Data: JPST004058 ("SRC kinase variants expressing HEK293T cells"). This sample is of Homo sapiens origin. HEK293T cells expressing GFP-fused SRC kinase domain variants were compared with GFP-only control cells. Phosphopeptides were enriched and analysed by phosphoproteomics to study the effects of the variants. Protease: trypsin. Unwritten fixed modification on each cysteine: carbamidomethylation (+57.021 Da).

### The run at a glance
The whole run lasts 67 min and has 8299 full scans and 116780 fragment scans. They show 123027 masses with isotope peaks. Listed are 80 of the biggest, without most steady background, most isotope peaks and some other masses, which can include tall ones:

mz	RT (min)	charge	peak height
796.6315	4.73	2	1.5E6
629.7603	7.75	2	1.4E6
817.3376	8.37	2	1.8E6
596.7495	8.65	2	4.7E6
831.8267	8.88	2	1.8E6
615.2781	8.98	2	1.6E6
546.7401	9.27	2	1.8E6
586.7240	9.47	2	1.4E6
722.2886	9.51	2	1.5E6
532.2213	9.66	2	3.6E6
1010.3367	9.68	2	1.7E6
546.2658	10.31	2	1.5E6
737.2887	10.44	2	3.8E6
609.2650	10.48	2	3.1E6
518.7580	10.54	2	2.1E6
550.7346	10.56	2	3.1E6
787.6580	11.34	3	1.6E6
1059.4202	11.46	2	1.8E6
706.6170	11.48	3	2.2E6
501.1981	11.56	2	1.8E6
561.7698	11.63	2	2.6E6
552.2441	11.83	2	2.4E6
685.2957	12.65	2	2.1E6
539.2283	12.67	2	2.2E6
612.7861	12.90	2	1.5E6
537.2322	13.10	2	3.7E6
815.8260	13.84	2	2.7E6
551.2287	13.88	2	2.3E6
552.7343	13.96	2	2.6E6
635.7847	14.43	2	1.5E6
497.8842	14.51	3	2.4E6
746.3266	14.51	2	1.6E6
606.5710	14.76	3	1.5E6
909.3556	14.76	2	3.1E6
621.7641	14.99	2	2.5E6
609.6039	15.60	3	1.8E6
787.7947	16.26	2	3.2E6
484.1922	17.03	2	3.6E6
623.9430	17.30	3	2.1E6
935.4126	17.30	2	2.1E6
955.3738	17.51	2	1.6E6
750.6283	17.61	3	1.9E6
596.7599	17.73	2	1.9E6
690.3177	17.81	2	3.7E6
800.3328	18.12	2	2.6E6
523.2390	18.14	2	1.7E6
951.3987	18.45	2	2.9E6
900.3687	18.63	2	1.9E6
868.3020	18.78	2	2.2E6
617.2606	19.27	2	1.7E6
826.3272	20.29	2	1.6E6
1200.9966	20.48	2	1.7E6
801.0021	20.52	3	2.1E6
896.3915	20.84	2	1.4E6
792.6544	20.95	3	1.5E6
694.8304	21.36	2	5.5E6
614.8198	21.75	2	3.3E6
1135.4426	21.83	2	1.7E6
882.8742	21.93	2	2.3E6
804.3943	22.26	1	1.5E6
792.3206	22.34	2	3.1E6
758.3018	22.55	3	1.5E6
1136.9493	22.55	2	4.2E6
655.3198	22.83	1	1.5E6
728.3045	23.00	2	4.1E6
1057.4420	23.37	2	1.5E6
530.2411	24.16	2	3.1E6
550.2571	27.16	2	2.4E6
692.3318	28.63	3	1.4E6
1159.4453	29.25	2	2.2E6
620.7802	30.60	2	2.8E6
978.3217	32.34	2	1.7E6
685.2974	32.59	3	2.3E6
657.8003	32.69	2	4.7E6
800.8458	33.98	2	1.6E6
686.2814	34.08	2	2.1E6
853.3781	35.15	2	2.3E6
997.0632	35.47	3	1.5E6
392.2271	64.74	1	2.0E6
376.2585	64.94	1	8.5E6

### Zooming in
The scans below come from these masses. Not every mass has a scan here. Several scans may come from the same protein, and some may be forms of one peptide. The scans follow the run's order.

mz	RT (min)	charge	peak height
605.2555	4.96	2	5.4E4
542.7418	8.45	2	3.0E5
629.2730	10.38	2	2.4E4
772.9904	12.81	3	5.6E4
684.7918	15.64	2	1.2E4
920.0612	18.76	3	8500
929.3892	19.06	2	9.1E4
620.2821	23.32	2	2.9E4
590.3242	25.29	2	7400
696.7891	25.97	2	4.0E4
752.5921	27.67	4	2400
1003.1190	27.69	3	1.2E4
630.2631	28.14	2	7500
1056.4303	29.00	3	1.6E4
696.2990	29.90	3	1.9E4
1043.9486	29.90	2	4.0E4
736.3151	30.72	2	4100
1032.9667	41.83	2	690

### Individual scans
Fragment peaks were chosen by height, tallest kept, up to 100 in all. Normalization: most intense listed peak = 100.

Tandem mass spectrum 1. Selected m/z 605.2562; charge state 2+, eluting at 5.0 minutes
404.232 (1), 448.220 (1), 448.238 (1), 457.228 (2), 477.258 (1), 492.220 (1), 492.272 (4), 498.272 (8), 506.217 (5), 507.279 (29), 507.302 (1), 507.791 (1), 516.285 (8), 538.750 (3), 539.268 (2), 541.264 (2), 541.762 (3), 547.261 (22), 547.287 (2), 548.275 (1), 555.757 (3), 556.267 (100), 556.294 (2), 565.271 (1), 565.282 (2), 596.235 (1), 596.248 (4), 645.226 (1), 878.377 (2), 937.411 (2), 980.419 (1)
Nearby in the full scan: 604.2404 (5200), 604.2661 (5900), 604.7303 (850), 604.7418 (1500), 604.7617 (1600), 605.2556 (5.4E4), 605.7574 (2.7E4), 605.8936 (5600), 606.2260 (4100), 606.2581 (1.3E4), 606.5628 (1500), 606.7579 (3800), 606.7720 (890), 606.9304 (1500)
Peak labels: {"y8-H3PO4(2+)": 492.220, "parent-H3PO4(2+)": 556.267, "b4": 565.282, "parent-H2O(2+)": 596.248, "y5": 645.226, "b8-H3PO4": 937.411}
Best match: KRS(ph)ISESS(ph)R (possible, 40%); or KRS(ph)ISES(ph)SR (unlikely, 35%); or KRS(ph)IS(ph)ESSR (unlikely, 15%)
Same sequence; the site is what is uncertain.
Protein: Pinin (PNN, Q9H307)

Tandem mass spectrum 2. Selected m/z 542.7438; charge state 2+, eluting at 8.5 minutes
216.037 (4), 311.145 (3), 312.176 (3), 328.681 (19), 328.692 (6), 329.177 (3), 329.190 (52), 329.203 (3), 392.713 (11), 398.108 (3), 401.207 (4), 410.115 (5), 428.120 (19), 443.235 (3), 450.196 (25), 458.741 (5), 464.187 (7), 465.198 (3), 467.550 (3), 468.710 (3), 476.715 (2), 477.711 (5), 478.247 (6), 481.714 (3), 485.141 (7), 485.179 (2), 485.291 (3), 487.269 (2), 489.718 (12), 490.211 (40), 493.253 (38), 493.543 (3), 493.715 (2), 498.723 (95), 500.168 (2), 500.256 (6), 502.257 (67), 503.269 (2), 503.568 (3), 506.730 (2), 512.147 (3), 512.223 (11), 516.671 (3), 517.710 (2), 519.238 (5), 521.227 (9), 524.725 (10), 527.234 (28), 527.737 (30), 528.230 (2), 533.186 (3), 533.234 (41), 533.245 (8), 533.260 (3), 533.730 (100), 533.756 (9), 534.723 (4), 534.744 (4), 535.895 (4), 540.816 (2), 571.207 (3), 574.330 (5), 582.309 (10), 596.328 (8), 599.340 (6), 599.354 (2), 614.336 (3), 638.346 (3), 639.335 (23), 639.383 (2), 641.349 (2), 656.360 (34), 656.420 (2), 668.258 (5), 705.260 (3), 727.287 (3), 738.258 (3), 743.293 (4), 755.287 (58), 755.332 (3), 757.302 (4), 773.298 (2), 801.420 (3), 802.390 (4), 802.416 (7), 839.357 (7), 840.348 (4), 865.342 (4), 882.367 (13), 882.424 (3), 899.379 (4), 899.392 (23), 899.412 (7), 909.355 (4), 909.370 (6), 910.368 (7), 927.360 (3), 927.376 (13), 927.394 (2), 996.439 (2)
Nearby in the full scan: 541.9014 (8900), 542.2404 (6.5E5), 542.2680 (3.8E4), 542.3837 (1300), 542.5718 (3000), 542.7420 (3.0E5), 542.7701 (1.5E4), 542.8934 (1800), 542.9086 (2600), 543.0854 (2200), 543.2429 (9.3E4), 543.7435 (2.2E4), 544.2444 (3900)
Peak labels: {"y7(2+)": 328.681, "y3": 329.190, "int PY(ph)G": 398.108, "b3-H2O": 410.115, "b3": 428.120, "y8(2+)": 450.196, "b4": 485.141, "y4": 485.291, "y9-NH3(2+)": 490.211, "parent-H3PO4(2+)": 493.253, "y9(2+)": 498.723, "parent-H2O(2+)": 533.234, "parent-NH3(2+)": 533.730, "y6-NH3": 582.309, "y6": 599.340, "y7-NH3": 639.335, "y7": 656.360, "a7": 727.287, "b7-NH3": 738.258, "b7": 755.287, "y8-NH3": 882.367, "y8": 899.392, "b9": 909.355, "y9": 996.439}
Best match: SPY(ph)GGGRPGR picked at isotope +1 (probable, 90%)
Protein: Small ribosomal subunit protein uS4 (RPS9, P46781)

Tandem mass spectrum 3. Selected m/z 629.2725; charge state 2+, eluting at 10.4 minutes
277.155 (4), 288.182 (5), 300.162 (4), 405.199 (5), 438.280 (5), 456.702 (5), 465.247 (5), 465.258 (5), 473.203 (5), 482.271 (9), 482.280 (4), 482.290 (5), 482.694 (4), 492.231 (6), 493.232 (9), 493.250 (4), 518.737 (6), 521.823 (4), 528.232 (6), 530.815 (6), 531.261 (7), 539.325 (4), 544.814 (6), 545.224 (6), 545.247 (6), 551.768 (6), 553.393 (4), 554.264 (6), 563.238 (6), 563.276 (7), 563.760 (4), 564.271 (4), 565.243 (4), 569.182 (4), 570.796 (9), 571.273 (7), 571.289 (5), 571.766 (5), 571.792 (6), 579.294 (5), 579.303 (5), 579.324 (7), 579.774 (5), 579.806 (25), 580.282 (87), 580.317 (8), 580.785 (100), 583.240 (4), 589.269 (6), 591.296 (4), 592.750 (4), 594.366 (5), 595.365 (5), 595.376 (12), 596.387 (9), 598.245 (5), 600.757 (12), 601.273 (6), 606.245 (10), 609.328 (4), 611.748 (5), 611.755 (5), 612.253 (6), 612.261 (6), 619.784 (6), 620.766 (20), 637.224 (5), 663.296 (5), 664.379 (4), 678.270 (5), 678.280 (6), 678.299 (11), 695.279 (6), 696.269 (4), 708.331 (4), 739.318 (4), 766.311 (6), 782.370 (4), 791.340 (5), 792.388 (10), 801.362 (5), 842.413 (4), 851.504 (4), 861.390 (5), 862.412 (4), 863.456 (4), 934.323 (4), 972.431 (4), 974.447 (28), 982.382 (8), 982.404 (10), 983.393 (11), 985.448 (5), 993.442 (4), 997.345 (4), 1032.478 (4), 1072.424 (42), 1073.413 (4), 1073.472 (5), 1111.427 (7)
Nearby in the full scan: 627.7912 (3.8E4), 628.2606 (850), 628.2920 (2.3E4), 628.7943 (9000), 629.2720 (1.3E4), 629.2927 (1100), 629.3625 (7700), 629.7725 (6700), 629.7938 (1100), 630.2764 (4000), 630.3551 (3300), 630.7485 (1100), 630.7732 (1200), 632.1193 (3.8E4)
Peak labels: {"b3": 300.162, "y3": 405.199, "b5-H3PO4": 482.271, "b9-H2O(2+)": 482.694, "y4": 492.231, "y5-H2O": 545.247, "y10-H3PO4(2+)": 551.768, "y5": 563.276, "parent-H3PO4(2+)": 580.282, "parent-H3PO4(2+) iso1": 580.785, "y10(2+)": 600.757, "parent-NH3(2+)": 620.766, "y6": 678.299, "b6": 695.279, "b7": 766.311, "y9-H3PO4": 974.447, "b9": 982.382, "y9": 1072.424, "b10": 1111.427}
Best match: GKNS(ph)IDASEEK (confident, 99%)
Protein: Lymphoid-specific helicase (HELLS, Q9NRZ9)

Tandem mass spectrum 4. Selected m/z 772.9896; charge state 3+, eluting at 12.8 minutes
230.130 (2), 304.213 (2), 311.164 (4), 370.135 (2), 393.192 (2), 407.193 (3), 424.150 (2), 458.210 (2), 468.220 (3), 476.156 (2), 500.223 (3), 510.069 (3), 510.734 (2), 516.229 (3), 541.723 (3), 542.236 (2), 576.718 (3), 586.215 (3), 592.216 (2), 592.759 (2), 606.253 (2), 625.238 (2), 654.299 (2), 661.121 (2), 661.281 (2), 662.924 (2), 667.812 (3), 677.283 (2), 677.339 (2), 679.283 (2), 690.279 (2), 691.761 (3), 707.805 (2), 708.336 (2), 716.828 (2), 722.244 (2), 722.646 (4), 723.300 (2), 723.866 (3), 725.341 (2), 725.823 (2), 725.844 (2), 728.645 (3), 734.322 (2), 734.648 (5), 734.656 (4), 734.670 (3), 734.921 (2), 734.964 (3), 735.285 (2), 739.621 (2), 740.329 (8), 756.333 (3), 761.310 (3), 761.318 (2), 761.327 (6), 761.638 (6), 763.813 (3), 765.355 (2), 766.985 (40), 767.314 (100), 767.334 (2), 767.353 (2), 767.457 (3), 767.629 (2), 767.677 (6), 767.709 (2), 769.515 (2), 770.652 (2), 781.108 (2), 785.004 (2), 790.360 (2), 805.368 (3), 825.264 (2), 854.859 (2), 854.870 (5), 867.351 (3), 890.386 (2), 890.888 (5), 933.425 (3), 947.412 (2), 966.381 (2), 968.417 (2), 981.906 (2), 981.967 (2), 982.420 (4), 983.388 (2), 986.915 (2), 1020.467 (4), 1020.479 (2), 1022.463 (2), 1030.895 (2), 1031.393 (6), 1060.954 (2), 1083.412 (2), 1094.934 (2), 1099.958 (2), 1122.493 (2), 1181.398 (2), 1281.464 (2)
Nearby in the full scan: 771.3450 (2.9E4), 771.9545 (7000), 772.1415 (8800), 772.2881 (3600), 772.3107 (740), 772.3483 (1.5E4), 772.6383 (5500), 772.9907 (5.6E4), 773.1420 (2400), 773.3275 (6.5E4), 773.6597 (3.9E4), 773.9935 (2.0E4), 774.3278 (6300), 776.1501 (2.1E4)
Peak labels: nothing assigned
Best match: none found

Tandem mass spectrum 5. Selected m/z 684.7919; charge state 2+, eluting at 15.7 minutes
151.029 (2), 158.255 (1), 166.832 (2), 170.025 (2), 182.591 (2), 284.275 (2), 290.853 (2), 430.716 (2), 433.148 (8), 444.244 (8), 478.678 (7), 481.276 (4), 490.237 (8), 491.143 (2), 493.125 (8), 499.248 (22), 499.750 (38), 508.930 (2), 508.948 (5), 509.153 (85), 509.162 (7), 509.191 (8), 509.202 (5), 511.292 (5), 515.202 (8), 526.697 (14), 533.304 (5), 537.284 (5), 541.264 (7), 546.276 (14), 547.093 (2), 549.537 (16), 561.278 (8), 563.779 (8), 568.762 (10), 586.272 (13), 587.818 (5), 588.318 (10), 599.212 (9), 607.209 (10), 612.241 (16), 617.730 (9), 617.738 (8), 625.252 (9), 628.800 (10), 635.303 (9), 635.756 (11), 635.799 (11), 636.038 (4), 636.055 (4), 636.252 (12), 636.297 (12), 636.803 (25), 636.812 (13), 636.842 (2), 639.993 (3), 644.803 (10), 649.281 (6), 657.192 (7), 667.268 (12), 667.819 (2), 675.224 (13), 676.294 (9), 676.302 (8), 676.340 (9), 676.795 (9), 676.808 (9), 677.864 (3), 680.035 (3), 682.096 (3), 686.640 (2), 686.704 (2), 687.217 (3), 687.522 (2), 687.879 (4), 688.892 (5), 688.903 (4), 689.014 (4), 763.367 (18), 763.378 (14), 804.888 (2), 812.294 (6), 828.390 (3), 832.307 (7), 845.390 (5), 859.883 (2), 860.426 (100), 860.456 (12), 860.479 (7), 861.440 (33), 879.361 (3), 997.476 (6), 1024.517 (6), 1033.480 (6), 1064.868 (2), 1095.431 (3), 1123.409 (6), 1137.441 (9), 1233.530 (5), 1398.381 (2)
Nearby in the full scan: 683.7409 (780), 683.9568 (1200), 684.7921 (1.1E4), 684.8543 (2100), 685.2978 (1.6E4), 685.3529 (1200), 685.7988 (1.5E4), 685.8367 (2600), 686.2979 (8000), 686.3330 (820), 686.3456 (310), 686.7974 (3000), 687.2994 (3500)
Peak labels: {"y8(2+)": 430.716, "y9-H2O(2+)": 490.237, "b3-H2O": 491.143, "y9(2+)": 499.248, "b3": 509.153, "b8(2+)": 526.697, "y5": 537.284, "parent-H3PO4(2+)": 635.799, "y7": 763.378, "b6": 832.307, "y8": 860.426, "y9": 997.476, "a9": 1095.431, "b9": 1123.409}
Best match: Y(ph)QHPPEYGAAR (confident, 99%)
Protein: Angiomotin (AMOT, Q4VCS5)

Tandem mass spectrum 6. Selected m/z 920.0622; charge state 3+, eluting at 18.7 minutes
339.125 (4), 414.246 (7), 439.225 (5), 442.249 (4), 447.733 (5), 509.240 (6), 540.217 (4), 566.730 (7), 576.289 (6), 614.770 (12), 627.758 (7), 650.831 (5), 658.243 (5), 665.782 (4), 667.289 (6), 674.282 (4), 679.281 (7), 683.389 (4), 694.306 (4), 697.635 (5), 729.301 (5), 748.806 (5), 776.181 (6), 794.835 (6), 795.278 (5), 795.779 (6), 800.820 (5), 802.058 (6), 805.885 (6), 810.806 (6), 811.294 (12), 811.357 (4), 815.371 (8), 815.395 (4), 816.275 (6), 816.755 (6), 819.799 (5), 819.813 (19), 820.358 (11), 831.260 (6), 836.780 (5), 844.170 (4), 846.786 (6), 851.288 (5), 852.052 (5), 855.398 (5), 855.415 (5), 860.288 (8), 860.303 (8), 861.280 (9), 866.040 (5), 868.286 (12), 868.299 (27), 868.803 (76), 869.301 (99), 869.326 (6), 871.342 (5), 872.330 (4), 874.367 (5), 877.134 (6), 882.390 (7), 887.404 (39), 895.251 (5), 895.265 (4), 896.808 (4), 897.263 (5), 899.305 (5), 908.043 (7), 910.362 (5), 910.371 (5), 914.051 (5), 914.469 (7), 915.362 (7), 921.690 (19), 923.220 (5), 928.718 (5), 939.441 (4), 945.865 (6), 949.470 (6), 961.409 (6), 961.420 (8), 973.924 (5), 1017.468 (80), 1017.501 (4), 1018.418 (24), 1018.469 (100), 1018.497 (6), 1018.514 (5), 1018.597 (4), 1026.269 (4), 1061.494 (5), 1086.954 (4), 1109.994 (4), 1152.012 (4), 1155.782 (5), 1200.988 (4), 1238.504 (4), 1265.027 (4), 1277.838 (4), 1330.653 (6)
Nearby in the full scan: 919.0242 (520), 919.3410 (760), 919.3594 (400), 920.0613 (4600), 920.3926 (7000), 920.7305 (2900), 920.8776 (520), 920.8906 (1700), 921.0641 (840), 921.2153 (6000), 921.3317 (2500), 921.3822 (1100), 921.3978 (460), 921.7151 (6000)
Peak labels: nothing assigned
Best match: unassigned

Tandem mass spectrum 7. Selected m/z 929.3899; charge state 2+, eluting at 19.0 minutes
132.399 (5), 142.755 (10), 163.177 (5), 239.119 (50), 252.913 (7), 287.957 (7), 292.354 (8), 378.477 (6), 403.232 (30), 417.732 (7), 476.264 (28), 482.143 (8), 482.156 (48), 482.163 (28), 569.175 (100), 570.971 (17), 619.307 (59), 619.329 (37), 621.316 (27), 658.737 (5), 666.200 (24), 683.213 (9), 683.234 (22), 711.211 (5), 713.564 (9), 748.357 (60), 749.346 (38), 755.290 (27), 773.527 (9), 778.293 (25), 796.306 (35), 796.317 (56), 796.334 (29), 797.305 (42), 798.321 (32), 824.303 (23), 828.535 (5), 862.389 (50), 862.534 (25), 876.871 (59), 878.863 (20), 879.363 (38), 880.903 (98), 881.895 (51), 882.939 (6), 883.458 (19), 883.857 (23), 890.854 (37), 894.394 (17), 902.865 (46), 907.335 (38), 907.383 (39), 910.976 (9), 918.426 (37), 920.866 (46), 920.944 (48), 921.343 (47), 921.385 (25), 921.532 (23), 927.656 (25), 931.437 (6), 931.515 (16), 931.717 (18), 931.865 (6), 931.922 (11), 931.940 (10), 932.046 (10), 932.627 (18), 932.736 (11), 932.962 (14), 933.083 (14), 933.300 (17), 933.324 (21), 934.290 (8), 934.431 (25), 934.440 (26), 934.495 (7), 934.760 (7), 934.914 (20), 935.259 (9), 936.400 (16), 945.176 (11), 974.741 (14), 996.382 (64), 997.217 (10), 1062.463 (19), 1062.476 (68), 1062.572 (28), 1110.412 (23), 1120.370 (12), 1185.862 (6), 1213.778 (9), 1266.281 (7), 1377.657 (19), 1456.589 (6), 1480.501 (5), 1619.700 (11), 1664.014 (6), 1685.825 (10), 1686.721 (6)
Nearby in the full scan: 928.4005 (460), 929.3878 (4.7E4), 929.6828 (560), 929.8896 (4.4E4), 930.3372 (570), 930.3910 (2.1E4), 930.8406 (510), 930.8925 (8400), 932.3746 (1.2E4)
Peak labels: {"y3": 403.232, "b3": 482.143, "b4": 569.175, "y5": 619.307, "b5-NH3": 666.200, "b5": 683.213, "y6": 748.357, "b6-H2O": 778.293, "b6": 796.306, "y7": 862.389, "y14(2+)": 878.863, "y14(2+) iso1": 879.363, "b7-H2O": 907.335, "parent-NH3(2+)": 920.866, "b8": 996.382, "y9": 1062.476, "b9": 1110.412}
Best match: THY(ph)SNIEANESEEVR (confident, 99%)
Protein: Calpain small subunit 1 (CAPNS1, P04632)

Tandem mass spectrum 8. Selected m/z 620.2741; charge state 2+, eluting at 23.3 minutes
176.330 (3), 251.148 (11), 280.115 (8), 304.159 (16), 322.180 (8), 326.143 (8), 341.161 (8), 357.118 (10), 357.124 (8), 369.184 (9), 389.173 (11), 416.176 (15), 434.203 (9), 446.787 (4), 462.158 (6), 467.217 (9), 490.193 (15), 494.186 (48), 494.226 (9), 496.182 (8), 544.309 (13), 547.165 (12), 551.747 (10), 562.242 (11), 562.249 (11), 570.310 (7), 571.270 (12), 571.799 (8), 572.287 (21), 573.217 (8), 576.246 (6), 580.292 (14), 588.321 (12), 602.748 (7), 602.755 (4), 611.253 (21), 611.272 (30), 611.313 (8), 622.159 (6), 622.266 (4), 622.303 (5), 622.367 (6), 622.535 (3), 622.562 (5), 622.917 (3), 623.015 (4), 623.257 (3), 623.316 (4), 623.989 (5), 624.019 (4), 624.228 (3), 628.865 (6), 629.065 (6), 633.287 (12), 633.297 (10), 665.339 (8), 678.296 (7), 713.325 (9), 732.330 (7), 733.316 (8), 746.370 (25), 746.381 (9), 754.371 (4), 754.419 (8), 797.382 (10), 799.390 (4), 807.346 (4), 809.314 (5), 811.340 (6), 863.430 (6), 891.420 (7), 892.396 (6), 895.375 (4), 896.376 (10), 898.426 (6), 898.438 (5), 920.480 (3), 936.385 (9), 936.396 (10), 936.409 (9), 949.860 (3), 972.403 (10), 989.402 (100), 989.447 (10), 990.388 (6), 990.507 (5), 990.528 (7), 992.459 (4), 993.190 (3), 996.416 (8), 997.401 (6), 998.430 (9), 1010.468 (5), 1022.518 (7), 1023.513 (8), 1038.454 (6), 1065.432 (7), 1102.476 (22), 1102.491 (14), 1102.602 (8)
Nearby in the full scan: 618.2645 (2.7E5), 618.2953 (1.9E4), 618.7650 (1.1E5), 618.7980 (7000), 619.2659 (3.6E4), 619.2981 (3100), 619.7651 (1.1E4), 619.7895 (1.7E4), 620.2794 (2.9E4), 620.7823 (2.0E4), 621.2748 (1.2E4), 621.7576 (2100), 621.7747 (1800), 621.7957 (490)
Peak labels: {"b2": 251.148, "y2": 304.159, "y3-NH3": 416.176, "b3": 494.186, "y8(2+)": 551.747, "y4": 562.249, "parent-H2O(2+)": 611.272, "y5": 633.287, "b5": 678.296, "y6": 746.370, "b6": 807.346, "b7": 936.385, "y7": 989.402, "b8": 1065.432, "y8": 1102.476}
Best match: HLY(ph)LAEEER (confident, 99%)
Protein: Thyroid transcription factor 1-associated protein 26 (CCDC59, Q9P031)

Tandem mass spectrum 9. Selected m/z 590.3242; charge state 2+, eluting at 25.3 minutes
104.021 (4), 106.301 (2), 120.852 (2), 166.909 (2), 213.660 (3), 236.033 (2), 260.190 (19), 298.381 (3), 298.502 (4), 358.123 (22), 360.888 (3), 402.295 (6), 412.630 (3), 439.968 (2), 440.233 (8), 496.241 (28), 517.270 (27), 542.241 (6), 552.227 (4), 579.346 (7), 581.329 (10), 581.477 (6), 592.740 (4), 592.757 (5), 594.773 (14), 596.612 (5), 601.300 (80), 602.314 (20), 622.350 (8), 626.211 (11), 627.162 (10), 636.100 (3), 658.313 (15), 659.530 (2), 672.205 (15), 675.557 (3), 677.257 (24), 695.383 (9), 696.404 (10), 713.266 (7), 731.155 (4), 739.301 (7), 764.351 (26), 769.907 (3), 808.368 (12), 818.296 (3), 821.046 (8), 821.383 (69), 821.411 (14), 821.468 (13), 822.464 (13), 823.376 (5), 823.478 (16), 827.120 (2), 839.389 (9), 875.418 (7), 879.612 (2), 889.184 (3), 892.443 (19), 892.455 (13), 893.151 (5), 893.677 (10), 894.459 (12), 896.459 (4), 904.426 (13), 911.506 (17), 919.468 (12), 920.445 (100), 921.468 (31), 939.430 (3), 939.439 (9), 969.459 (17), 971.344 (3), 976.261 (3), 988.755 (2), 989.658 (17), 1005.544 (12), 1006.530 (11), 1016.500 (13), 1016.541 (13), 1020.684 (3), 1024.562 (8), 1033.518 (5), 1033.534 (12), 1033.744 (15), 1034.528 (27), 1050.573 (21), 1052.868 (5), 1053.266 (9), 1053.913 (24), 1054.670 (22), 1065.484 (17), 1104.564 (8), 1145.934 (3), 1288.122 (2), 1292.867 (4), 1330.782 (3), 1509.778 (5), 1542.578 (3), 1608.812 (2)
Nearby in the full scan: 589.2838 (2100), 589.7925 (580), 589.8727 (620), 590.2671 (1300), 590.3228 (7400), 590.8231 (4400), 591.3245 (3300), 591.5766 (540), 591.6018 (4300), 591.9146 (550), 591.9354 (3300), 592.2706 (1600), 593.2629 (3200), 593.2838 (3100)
Peak labels: {"b9(2+)": 517.270, "y5": 579.346, "b5": 601.300, "b6": 764.351, "b7": 821.383, "y8-H2O": 892.443, "a8": 892.455, "b8": 920.445, "y9-H2O": 1005.544, "b9-NH3": 1016.500, "b9": 1033.534}
Best match: RLSEDYGVLK (unlikely, 35%)
Protein: Peroxiredoxin-2 (PRDX2, P32119), if the peptide is right

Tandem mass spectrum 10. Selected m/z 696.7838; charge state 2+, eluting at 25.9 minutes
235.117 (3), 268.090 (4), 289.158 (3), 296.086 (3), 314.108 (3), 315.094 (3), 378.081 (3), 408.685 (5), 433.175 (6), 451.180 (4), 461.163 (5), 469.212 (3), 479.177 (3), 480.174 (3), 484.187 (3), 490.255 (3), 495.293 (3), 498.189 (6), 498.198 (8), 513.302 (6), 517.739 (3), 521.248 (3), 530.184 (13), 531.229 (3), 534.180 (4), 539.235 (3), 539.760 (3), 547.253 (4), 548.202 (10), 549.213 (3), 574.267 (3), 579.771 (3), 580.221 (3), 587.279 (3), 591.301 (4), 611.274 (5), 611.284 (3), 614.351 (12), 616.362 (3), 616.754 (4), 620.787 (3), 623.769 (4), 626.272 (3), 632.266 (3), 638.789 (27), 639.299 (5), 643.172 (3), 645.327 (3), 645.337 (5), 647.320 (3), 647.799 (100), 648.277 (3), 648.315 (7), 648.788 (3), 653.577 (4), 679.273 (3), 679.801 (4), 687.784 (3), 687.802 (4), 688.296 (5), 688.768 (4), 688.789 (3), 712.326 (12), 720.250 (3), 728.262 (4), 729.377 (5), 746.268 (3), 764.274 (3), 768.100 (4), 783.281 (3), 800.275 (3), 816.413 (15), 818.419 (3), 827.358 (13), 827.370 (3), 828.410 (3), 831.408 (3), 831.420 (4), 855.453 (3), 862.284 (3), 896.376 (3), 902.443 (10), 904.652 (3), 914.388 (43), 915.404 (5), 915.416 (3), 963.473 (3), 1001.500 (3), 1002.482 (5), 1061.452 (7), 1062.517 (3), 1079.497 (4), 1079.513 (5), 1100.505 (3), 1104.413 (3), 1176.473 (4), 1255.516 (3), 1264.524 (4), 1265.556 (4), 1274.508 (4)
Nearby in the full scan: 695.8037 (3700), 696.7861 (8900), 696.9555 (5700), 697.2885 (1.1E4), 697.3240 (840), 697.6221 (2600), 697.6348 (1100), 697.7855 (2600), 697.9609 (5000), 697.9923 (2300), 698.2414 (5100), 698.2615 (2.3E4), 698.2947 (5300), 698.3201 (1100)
Peak labels: {"a4": 451.180, "b4-H2O": 461.163, "b4": 479.177, "y4": 498.198, "y5-H3PO4": 513.302, "y9(2+)": 531.229, "y10-H3PO4(2+)": 539.760, "b5-H2O": 548.202, "y10-NH3(2+)": 580.221, "y5": 611.284, "y6-H3PO4": 614.351, "y11(2+)": 632.266, "parent-H3PO4(2+)": 647.799, "parent-H2O(2+)": 687.784, "y6": 712.326, "y7-H3PO4": 729.377, "b7-H2O": 764.274, "y8-H3PO4": 816.413, "y7": 827.358, "y8-H2O": 896.376, "y8": 914.388, "y9-H3PO4": 963.473, "y9": 1061.452, "y10": 1176.473}
Best match: ESDFSDTLS(ph)PSK (likely, 65%); or ESDFSDTLSPS(ph)K (unlikely, 35%)
Same sequence; the site is what is uncertain.
Protein: Sarcolemmal membrane-associated protein (SLMAP, Q14BN4)

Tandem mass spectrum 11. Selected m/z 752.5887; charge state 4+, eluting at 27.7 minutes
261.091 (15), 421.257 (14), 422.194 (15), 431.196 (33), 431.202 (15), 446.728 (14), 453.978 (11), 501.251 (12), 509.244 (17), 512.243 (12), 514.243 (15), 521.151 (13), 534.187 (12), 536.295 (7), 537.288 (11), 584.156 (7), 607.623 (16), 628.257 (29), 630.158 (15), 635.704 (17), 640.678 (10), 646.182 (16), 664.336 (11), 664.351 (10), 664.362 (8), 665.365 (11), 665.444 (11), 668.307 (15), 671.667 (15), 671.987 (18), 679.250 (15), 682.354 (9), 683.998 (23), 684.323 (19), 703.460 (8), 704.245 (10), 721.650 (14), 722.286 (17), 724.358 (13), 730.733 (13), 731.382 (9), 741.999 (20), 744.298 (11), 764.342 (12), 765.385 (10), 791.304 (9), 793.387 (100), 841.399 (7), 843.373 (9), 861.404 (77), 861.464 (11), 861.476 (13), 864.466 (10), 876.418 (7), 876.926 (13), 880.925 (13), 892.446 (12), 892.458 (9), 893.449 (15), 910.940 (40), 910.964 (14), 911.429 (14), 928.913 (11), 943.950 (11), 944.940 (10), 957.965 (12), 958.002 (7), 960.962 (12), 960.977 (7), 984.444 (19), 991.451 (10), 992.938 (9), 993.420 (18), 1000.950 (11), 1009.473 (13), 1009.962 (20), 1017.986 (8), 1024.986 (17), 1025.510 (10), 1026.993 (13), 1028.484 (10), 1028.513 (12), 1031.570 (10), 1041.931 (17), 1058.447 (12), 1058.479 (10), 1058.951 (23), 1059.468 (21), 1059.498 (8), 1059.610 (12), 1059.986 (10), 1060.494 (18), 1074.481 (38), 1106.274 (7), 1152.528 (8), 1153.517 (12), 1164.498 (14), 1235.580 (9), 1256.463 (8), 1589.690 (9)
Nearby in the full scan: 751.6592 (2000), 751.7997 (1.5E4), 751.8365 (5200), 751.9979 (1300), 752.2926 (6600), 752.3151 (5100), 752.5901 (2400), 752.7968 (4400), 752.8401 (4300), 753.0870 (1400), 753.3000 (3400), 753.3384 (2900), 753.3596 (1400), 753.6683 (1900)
Peak labels: {"b4": 421.257, "y8-H2O(2+)": 422.194, "y8(2+)": 431.202, "b8(2+)": 446.728, "b9(2+)": 512.243, "int PSENEA": 628.257, "b6": 664.336, "b12(2+)": 684.323, "y7": 764.342, "b7": 793.387, "y8-H2O": 843.373, "y8": 861.404, "b15(2+)": 876.418, "b15(2+) iso1": 876.926, "b8": 892.458, "b16-H3PO4(2+)": 910.940, "y17-H3PO4(2+)": 943.950, "y17(2+)": 992.938, "b17-NH3(2+)": 1000.950, "b17(2+)": 1009.473, "b18-H3PO4(2+)": 1024.986, "y18(2+)": 1058.447, "y18(2+) iso1": 1058.951, "b10": 1152.528, "b11-H2O": 1235.580}
Best match: HVIADQEVMETNRVES(ph)VEPSENEASK (probable, 85%)
Protein: Pinin (PNN, Q9H307)

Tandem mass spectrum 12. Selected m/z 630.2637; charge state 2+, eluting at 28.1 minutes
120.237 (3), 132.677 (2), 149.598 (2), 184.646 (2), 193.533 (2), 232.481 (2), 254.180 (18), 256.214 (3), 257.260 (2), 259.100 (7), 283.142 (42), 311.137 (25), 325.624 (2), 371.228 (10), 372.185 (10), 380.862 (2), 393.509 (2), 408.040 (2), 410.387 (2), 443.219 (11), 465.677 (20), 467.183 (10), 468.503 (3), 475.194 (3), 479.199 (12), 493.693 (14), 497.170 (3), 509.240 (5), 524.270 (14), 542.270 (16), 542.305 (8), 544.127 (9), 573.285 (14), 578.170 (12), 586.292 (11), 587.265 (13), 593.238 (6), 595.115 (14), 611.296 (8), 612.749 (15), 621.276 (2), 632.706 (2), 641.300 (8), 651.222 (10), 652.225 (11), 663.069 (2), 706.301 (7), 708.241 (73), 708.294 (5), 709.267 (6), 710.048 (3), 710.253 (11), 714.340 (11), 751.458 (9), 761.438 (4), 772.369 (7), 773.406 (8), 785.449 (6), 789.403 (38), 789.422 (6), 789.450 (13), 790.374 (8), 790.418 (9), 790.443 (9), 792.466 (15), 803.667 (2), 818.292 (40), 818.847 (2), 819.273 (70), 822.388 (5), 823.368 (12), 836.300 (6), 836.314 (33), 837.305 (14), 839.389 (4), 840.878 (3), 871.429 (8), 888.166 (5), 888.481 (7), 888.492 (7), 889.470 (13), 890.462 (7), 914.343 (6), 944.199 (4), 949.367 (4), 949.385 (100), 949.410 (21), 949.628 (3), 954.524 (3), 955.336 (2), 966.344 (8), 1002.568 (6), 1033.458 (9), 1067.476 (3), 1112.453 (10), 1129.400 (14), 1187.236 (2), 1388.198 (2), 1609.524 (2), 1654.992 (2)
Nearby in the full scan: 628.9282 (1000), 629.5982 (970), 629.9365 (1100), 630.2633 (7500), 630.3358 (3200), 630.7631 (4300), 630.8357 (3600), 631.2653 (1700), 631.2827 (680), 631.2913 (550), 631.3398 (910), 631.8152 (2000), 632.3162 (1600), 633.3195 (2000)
Peak labels: {"a2": 283.142, "b2": 311.137, "y7(2+)": 475.194, "y4": 651.222, "y5": 708.241, "y6-H2O": 818.292, "y6-NH3": 819.273, "y6": 836.300, "y7": 949.385, "y8": 1112.453}
Best match: FYLQGY(ph)CTK (confident, 98%)
Protein: Zinc finger CCCH domain-containing protein 6 (ZC3H6, P61129)

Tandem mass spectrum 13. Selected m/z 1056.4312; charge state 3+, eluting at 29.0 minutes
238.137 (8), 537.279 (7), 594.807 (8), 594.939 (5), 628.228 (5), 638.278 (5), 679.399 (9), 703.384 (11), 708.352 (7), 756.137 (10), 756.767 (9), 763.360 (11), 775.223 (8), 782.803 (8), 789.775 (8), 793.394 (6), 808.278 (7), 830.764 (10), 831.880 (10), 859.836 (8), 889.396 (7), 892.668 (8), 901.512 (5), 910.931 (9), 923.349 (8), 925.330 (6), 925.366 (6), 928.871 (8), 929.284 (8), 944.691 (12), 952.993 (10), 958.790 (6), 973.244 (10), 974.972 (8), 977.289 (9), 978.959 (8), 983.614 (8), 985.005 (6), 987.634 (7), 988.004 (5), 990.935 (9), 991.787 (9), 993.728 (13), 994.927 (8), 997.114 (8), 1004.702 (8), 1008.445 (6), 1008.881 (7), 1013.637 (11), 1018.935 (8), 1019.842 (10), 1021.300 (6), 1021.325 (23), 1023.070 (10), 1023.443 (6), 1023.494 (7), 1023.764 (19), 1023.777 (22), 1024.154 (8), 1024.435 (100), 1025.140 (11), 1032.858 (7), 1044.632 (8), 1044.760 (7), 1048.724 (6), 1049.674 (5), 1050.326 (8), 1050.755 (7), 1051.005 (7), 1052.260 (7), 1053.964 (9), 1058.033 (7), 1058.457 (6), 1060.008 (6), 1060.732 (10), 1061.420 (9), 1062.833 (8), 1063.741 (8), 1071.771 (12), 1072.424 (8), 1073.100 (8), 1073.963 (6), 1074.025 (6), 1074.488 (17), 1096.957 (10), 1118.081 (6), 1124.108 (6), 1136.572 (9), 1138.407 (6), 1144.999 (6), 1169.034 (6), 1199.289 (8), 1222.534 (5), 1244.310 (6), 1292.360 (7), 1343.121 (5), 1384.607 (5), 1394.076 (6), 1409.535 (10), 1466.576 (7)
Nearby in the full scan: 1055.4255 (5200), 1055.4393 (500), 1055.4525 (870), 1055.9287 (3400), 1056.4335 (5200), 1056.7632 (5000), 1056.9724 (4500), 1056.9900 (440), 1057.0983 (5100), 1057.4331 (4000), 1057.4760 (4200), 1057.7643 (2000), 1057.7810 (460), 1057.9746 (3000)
Peak labels: {"y5": 628.228, "b7": 793.394, "b16-H3PO4(2+)": 910.931, "y8-H3PO4": 923.349, "y8": 1021.325, "b9": 1023.494, "parent-H3PO4(3+)": 1023.764, "parent-NH3(3+)": 1050.755, "b18(2+)": 1073.963, "y18(2+)": 1138.407, "y23(2+)": 1409.535}
Best match: HVIADQEVMETNRVES(ph)VEPS(ph)ENEAS(ph)K (possible, 40%)
Protein: Pinin (PNN, Q9H307), if the peptide is right

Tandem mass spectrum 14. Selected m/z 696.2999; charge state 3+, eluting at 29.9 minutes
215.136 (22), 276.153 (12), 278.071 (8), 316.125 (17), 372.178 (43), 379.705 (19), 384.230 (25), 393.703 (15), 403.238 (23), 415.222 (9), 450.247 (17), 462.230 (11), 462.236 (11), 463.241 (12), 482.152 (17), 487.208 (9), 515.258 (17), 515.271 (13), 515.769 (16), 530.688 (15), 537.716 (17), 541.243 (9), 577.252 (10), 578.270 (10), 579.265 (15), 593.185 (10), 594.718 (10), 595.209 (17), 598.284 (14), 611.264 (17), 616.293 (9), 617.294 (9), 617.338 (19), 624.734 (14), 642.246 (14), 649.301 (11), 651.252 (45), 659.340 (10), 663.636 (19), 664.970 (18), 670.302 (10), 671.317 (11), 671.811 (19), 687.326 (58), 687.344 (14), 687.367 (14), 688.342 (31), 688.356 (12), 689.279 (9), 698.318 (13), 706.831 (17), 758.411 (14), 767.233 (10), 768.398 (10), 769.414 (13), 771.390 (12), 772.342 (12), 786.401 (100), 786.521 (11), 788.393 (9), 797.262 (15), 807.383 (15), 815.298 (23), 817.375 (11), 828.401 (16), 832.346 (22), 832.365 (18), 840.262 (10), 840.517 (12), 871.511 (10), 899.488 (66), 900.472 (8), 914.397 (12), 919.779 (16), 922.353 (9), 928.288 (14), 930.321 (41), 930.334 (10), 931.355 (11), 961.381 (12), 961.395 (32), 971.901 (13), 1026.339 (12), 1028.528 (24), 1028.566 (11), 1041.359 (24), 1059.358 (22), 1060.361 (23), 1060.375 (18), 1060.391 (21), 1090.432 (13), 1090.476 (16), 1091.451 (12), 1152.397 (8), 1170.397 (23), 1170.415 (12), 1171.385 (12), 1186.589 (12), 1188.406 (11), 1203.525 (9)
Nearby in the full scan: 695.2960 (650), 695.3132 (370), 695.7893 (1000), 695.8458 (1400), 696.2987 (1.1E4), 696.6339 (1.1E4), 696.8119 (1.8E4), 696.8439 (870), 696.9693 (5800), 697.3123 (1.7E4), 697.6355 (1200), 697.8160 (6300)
Peak labels: {"y2": 276.153, "int LEE": 372.178, "b7(2+)": 393.703, "b8(2+)": 450.247, "y3": 462.236, "int LEED": 487.208, "y4": 577.252, "y9(2+)": 594.718, "b5-H2O": 598.284, "b5": 616.293, "y10-H2O(2+)": 642.246, "y10(2+)": 651.252, "a6": 659.340, "parent-H3PO4(3+)": 663.636, "b6-NH3": 670.302, "b12-H3PO4(2+)": 671.317, "b6": 687.326, "b13-H3PO4(2+)": 706.831, "b7-H2O": 768.398, "b7": 786.401, "y6": 815.298, "y7-H3PO4": 832.346, "b8": 899.488, "y7": 930.321, "y8-H3PO4": 961.395, "b9": 1028.528, "y8-H2O": 1041.359, "y8": 1059.358, "y8 iso1": 1060.361, "y9-H3PO4": 1090.432, "y9-H2O": 1170.397, "y9-NH3": 1171.385, "y9": 1188.406, "y10-H3PO4": 1203.525}
Best match: KQEETAVLEEDS(ph)ADWEK (confident, 99%)
Protein: Synapse-associated protein 1 (SYAP1, Q96A49)

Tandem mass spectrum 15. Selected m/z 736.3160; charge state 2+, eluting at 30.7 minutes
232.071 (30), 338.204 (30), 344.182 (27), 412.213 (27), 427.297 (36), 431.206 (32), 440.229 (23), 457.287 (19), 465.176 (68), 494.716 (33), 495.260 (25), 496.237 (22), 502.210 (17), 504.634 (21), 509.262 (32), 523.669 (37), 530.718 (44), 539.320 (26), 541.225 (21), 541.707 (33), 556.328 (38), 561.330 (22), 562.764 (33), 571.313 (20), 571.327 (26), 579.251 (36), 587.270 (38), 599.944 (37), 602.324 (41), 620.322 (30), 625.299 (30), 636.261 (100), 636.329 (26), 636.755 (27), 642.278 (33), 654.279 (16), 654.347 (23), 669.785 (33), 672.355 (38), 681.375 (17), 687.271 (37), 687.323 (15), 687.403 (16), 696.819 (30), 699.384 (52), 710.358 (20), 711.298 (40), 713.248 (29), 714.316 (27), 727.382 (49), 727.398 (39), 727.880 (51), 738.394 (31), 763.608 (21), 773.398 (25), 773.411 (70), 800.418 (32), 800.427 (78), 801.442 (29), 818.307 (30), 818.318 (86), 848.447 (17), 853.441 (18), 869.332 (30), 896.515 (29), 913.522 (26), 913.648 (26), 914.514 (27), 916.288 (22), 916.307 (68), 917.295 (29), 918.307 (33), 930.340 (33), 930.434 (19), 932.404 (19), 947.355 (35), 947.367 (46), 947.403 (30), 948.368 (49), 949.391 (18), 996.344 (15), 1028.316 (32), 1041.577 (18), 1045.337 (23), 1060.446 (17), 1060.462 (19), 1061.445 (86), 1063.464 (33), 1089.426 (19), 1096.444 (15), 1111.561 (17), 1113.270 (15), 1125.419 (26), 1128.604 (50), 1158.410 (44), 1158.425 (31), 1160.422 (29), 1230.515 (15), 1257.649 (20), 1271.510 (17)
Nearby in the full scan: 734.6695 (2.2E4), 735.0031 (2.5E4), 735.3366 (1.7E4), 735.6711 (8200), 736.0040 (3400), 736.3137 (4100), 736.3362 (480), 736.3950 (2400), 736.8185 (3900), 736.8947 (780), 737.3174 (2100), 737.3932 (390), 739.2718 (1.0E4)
Peak labels: {"b4": 427.297, "y4-H2O": 502.210, "y9-H3PO4(2+)": 530.718, "b5": 556.328, "y10-H3PO4(2+)": 587.270, "y10(2+)": 636.261, "parent-H3PO4(2+)": 687.323, "y7-H3PO4": 818.318, "y7": 916.288, "y8-H3PO4": 947.355, "y8-NH3": 1028.316, "y8": 1045.337, "y9-H3PO4": 1060.446, "y9": 1158.425, "y10": 1271.510}
Best match: SILLES(ph)DNEDEK (probable, 90%)
Protein: Tau-tubulin kinase 2 (TTBK2, Q6IQ55)

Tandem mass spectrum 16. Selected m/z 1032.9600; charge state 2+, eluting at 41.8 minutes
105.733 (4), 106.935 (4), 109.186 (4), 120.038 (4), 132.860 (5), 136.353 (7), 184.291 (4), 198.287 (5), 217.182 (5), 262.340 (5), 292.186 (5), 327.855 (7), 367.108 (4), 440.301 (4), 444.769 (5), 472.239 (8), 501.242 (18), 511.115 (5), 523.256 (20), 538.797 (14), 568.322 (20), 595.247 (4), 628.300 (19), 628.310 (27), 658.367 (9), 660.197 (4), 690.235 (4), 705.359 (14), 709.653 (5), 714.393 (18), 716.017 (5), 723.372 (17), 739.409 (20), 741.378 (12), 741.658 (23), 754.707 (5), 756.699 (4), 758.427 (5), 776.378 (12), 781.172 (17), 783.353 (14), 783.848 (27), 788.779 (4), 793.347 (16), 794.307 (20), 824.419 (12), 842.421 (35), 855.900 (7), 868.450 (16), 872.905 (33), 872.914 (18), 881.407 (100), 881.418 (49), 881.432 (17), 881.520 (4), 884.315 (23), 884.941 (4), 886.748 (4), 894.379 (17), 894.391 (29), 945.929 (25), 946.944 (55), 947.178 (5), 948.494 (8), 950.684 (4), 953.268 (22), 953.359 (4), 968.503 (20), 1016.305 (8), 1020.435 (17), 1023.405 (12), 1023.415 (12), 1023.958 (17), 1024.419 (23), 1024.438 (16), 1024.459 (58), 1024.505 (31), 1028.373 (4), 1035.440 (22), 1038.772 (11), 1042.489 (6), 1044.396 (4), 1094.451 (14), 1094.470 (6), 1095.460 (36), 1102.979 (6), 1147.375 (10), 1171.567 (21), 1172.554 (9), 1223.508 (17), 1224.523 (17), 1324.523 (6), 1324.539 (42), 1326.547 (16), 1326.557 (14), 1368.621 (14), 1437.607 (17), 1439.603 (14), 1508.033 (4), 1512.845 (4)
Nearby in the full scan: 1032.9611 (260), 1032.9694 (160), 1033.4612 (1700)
Peak labels: {"int QLTE": 472.239, "b6": 628.300, "b7-H2O": 723.372, "b7": 741.378, "y12(2+)": 783.353, "b8-H2O": 824.419, "b8": 842.421, "y14-NH3(2+)": 872.905, "y14(2+)": 881.407, "y6": 894.379, "y15(2+)": 945.929, "y7": 1023.415, "parent-H2O(2+)": 1023.958, "parent-NH3(2+)": 1024.438, "b10-H2O": 1024.505, "b10": 1042.489, "y8": 1094.451, "b11": 1171.567, "y9": 1223.508, "y10": 1324.539, "y11": 1437.607}
Best match: SSEPVQLTEAETEY(ph)FVR (confident, 99%)
Protein: Coatomer subunit gamma-2 (COPG2, Q9UBF2)

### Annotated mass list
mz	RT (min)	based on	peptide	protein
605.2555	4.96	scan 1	KRS(ph)ISESS(ph)R (site uncertain)	PNN
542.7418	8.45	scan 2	SPY(ph)GGGRPGR picked at isotope +1	RPS9
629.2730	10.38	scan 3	GKNS(ph)IDASEEK	HELLS
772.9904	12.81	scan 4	unassigned	-
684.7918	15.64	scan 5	Y(ph)QHPPEYGAAR	AMOT
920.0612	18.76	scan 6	unassigned	-
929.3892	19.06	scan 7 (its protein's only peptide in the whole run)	THY(ph)SNIEANESEEVR	CAPNS1 (rests on one peptide)
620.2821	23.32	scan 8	HLY(ph)LAEEER	CCDC59
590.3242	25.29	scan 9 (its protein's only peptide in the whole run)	RLSEDYGVLK (only a guess)	PRDX2, if the peptide is right (rests on one peptide)
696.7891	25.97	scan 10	ESDFSDTLS(ph)PSK (site uncertain)	SLMAP
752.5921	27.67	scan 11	HVIADQEVMETNRVES(ph)VEPSENEASK	PNN
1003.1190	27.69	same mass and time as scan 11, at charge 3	HVIADQEVMETNRVES(ph)VEPSENEASK	PNN
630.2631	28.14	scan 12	FYLQGY(ph)CTK	ZC3H6
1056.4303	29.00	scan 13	HVIADQEVMETNRVES(ph)VEPS(ph)ENEAS(ph)K (only a guess)	PNN, if the peptide is right
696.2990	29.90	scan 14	KQEETAVLEEDS(ph)ADWEK	SYAP1
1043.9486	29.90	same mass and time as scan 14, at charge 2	KQEETAVLEEDS(ph)ADWEK	SYAP1
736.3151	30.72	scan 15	SILLES(ph)DNEDEK	TTBK2
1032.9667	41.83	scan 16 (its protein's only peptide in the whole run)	SSEPVQLTEAETEY(ph)FVR	COPG2 (rests on one peptide)

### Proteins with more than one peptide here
- Scans 1 and 11: 2 peptides of Pinin (PNN, Q9H307). These scans cover residues 398-423 and 688-696 of its 717 residues. Scan 13 may belong here too.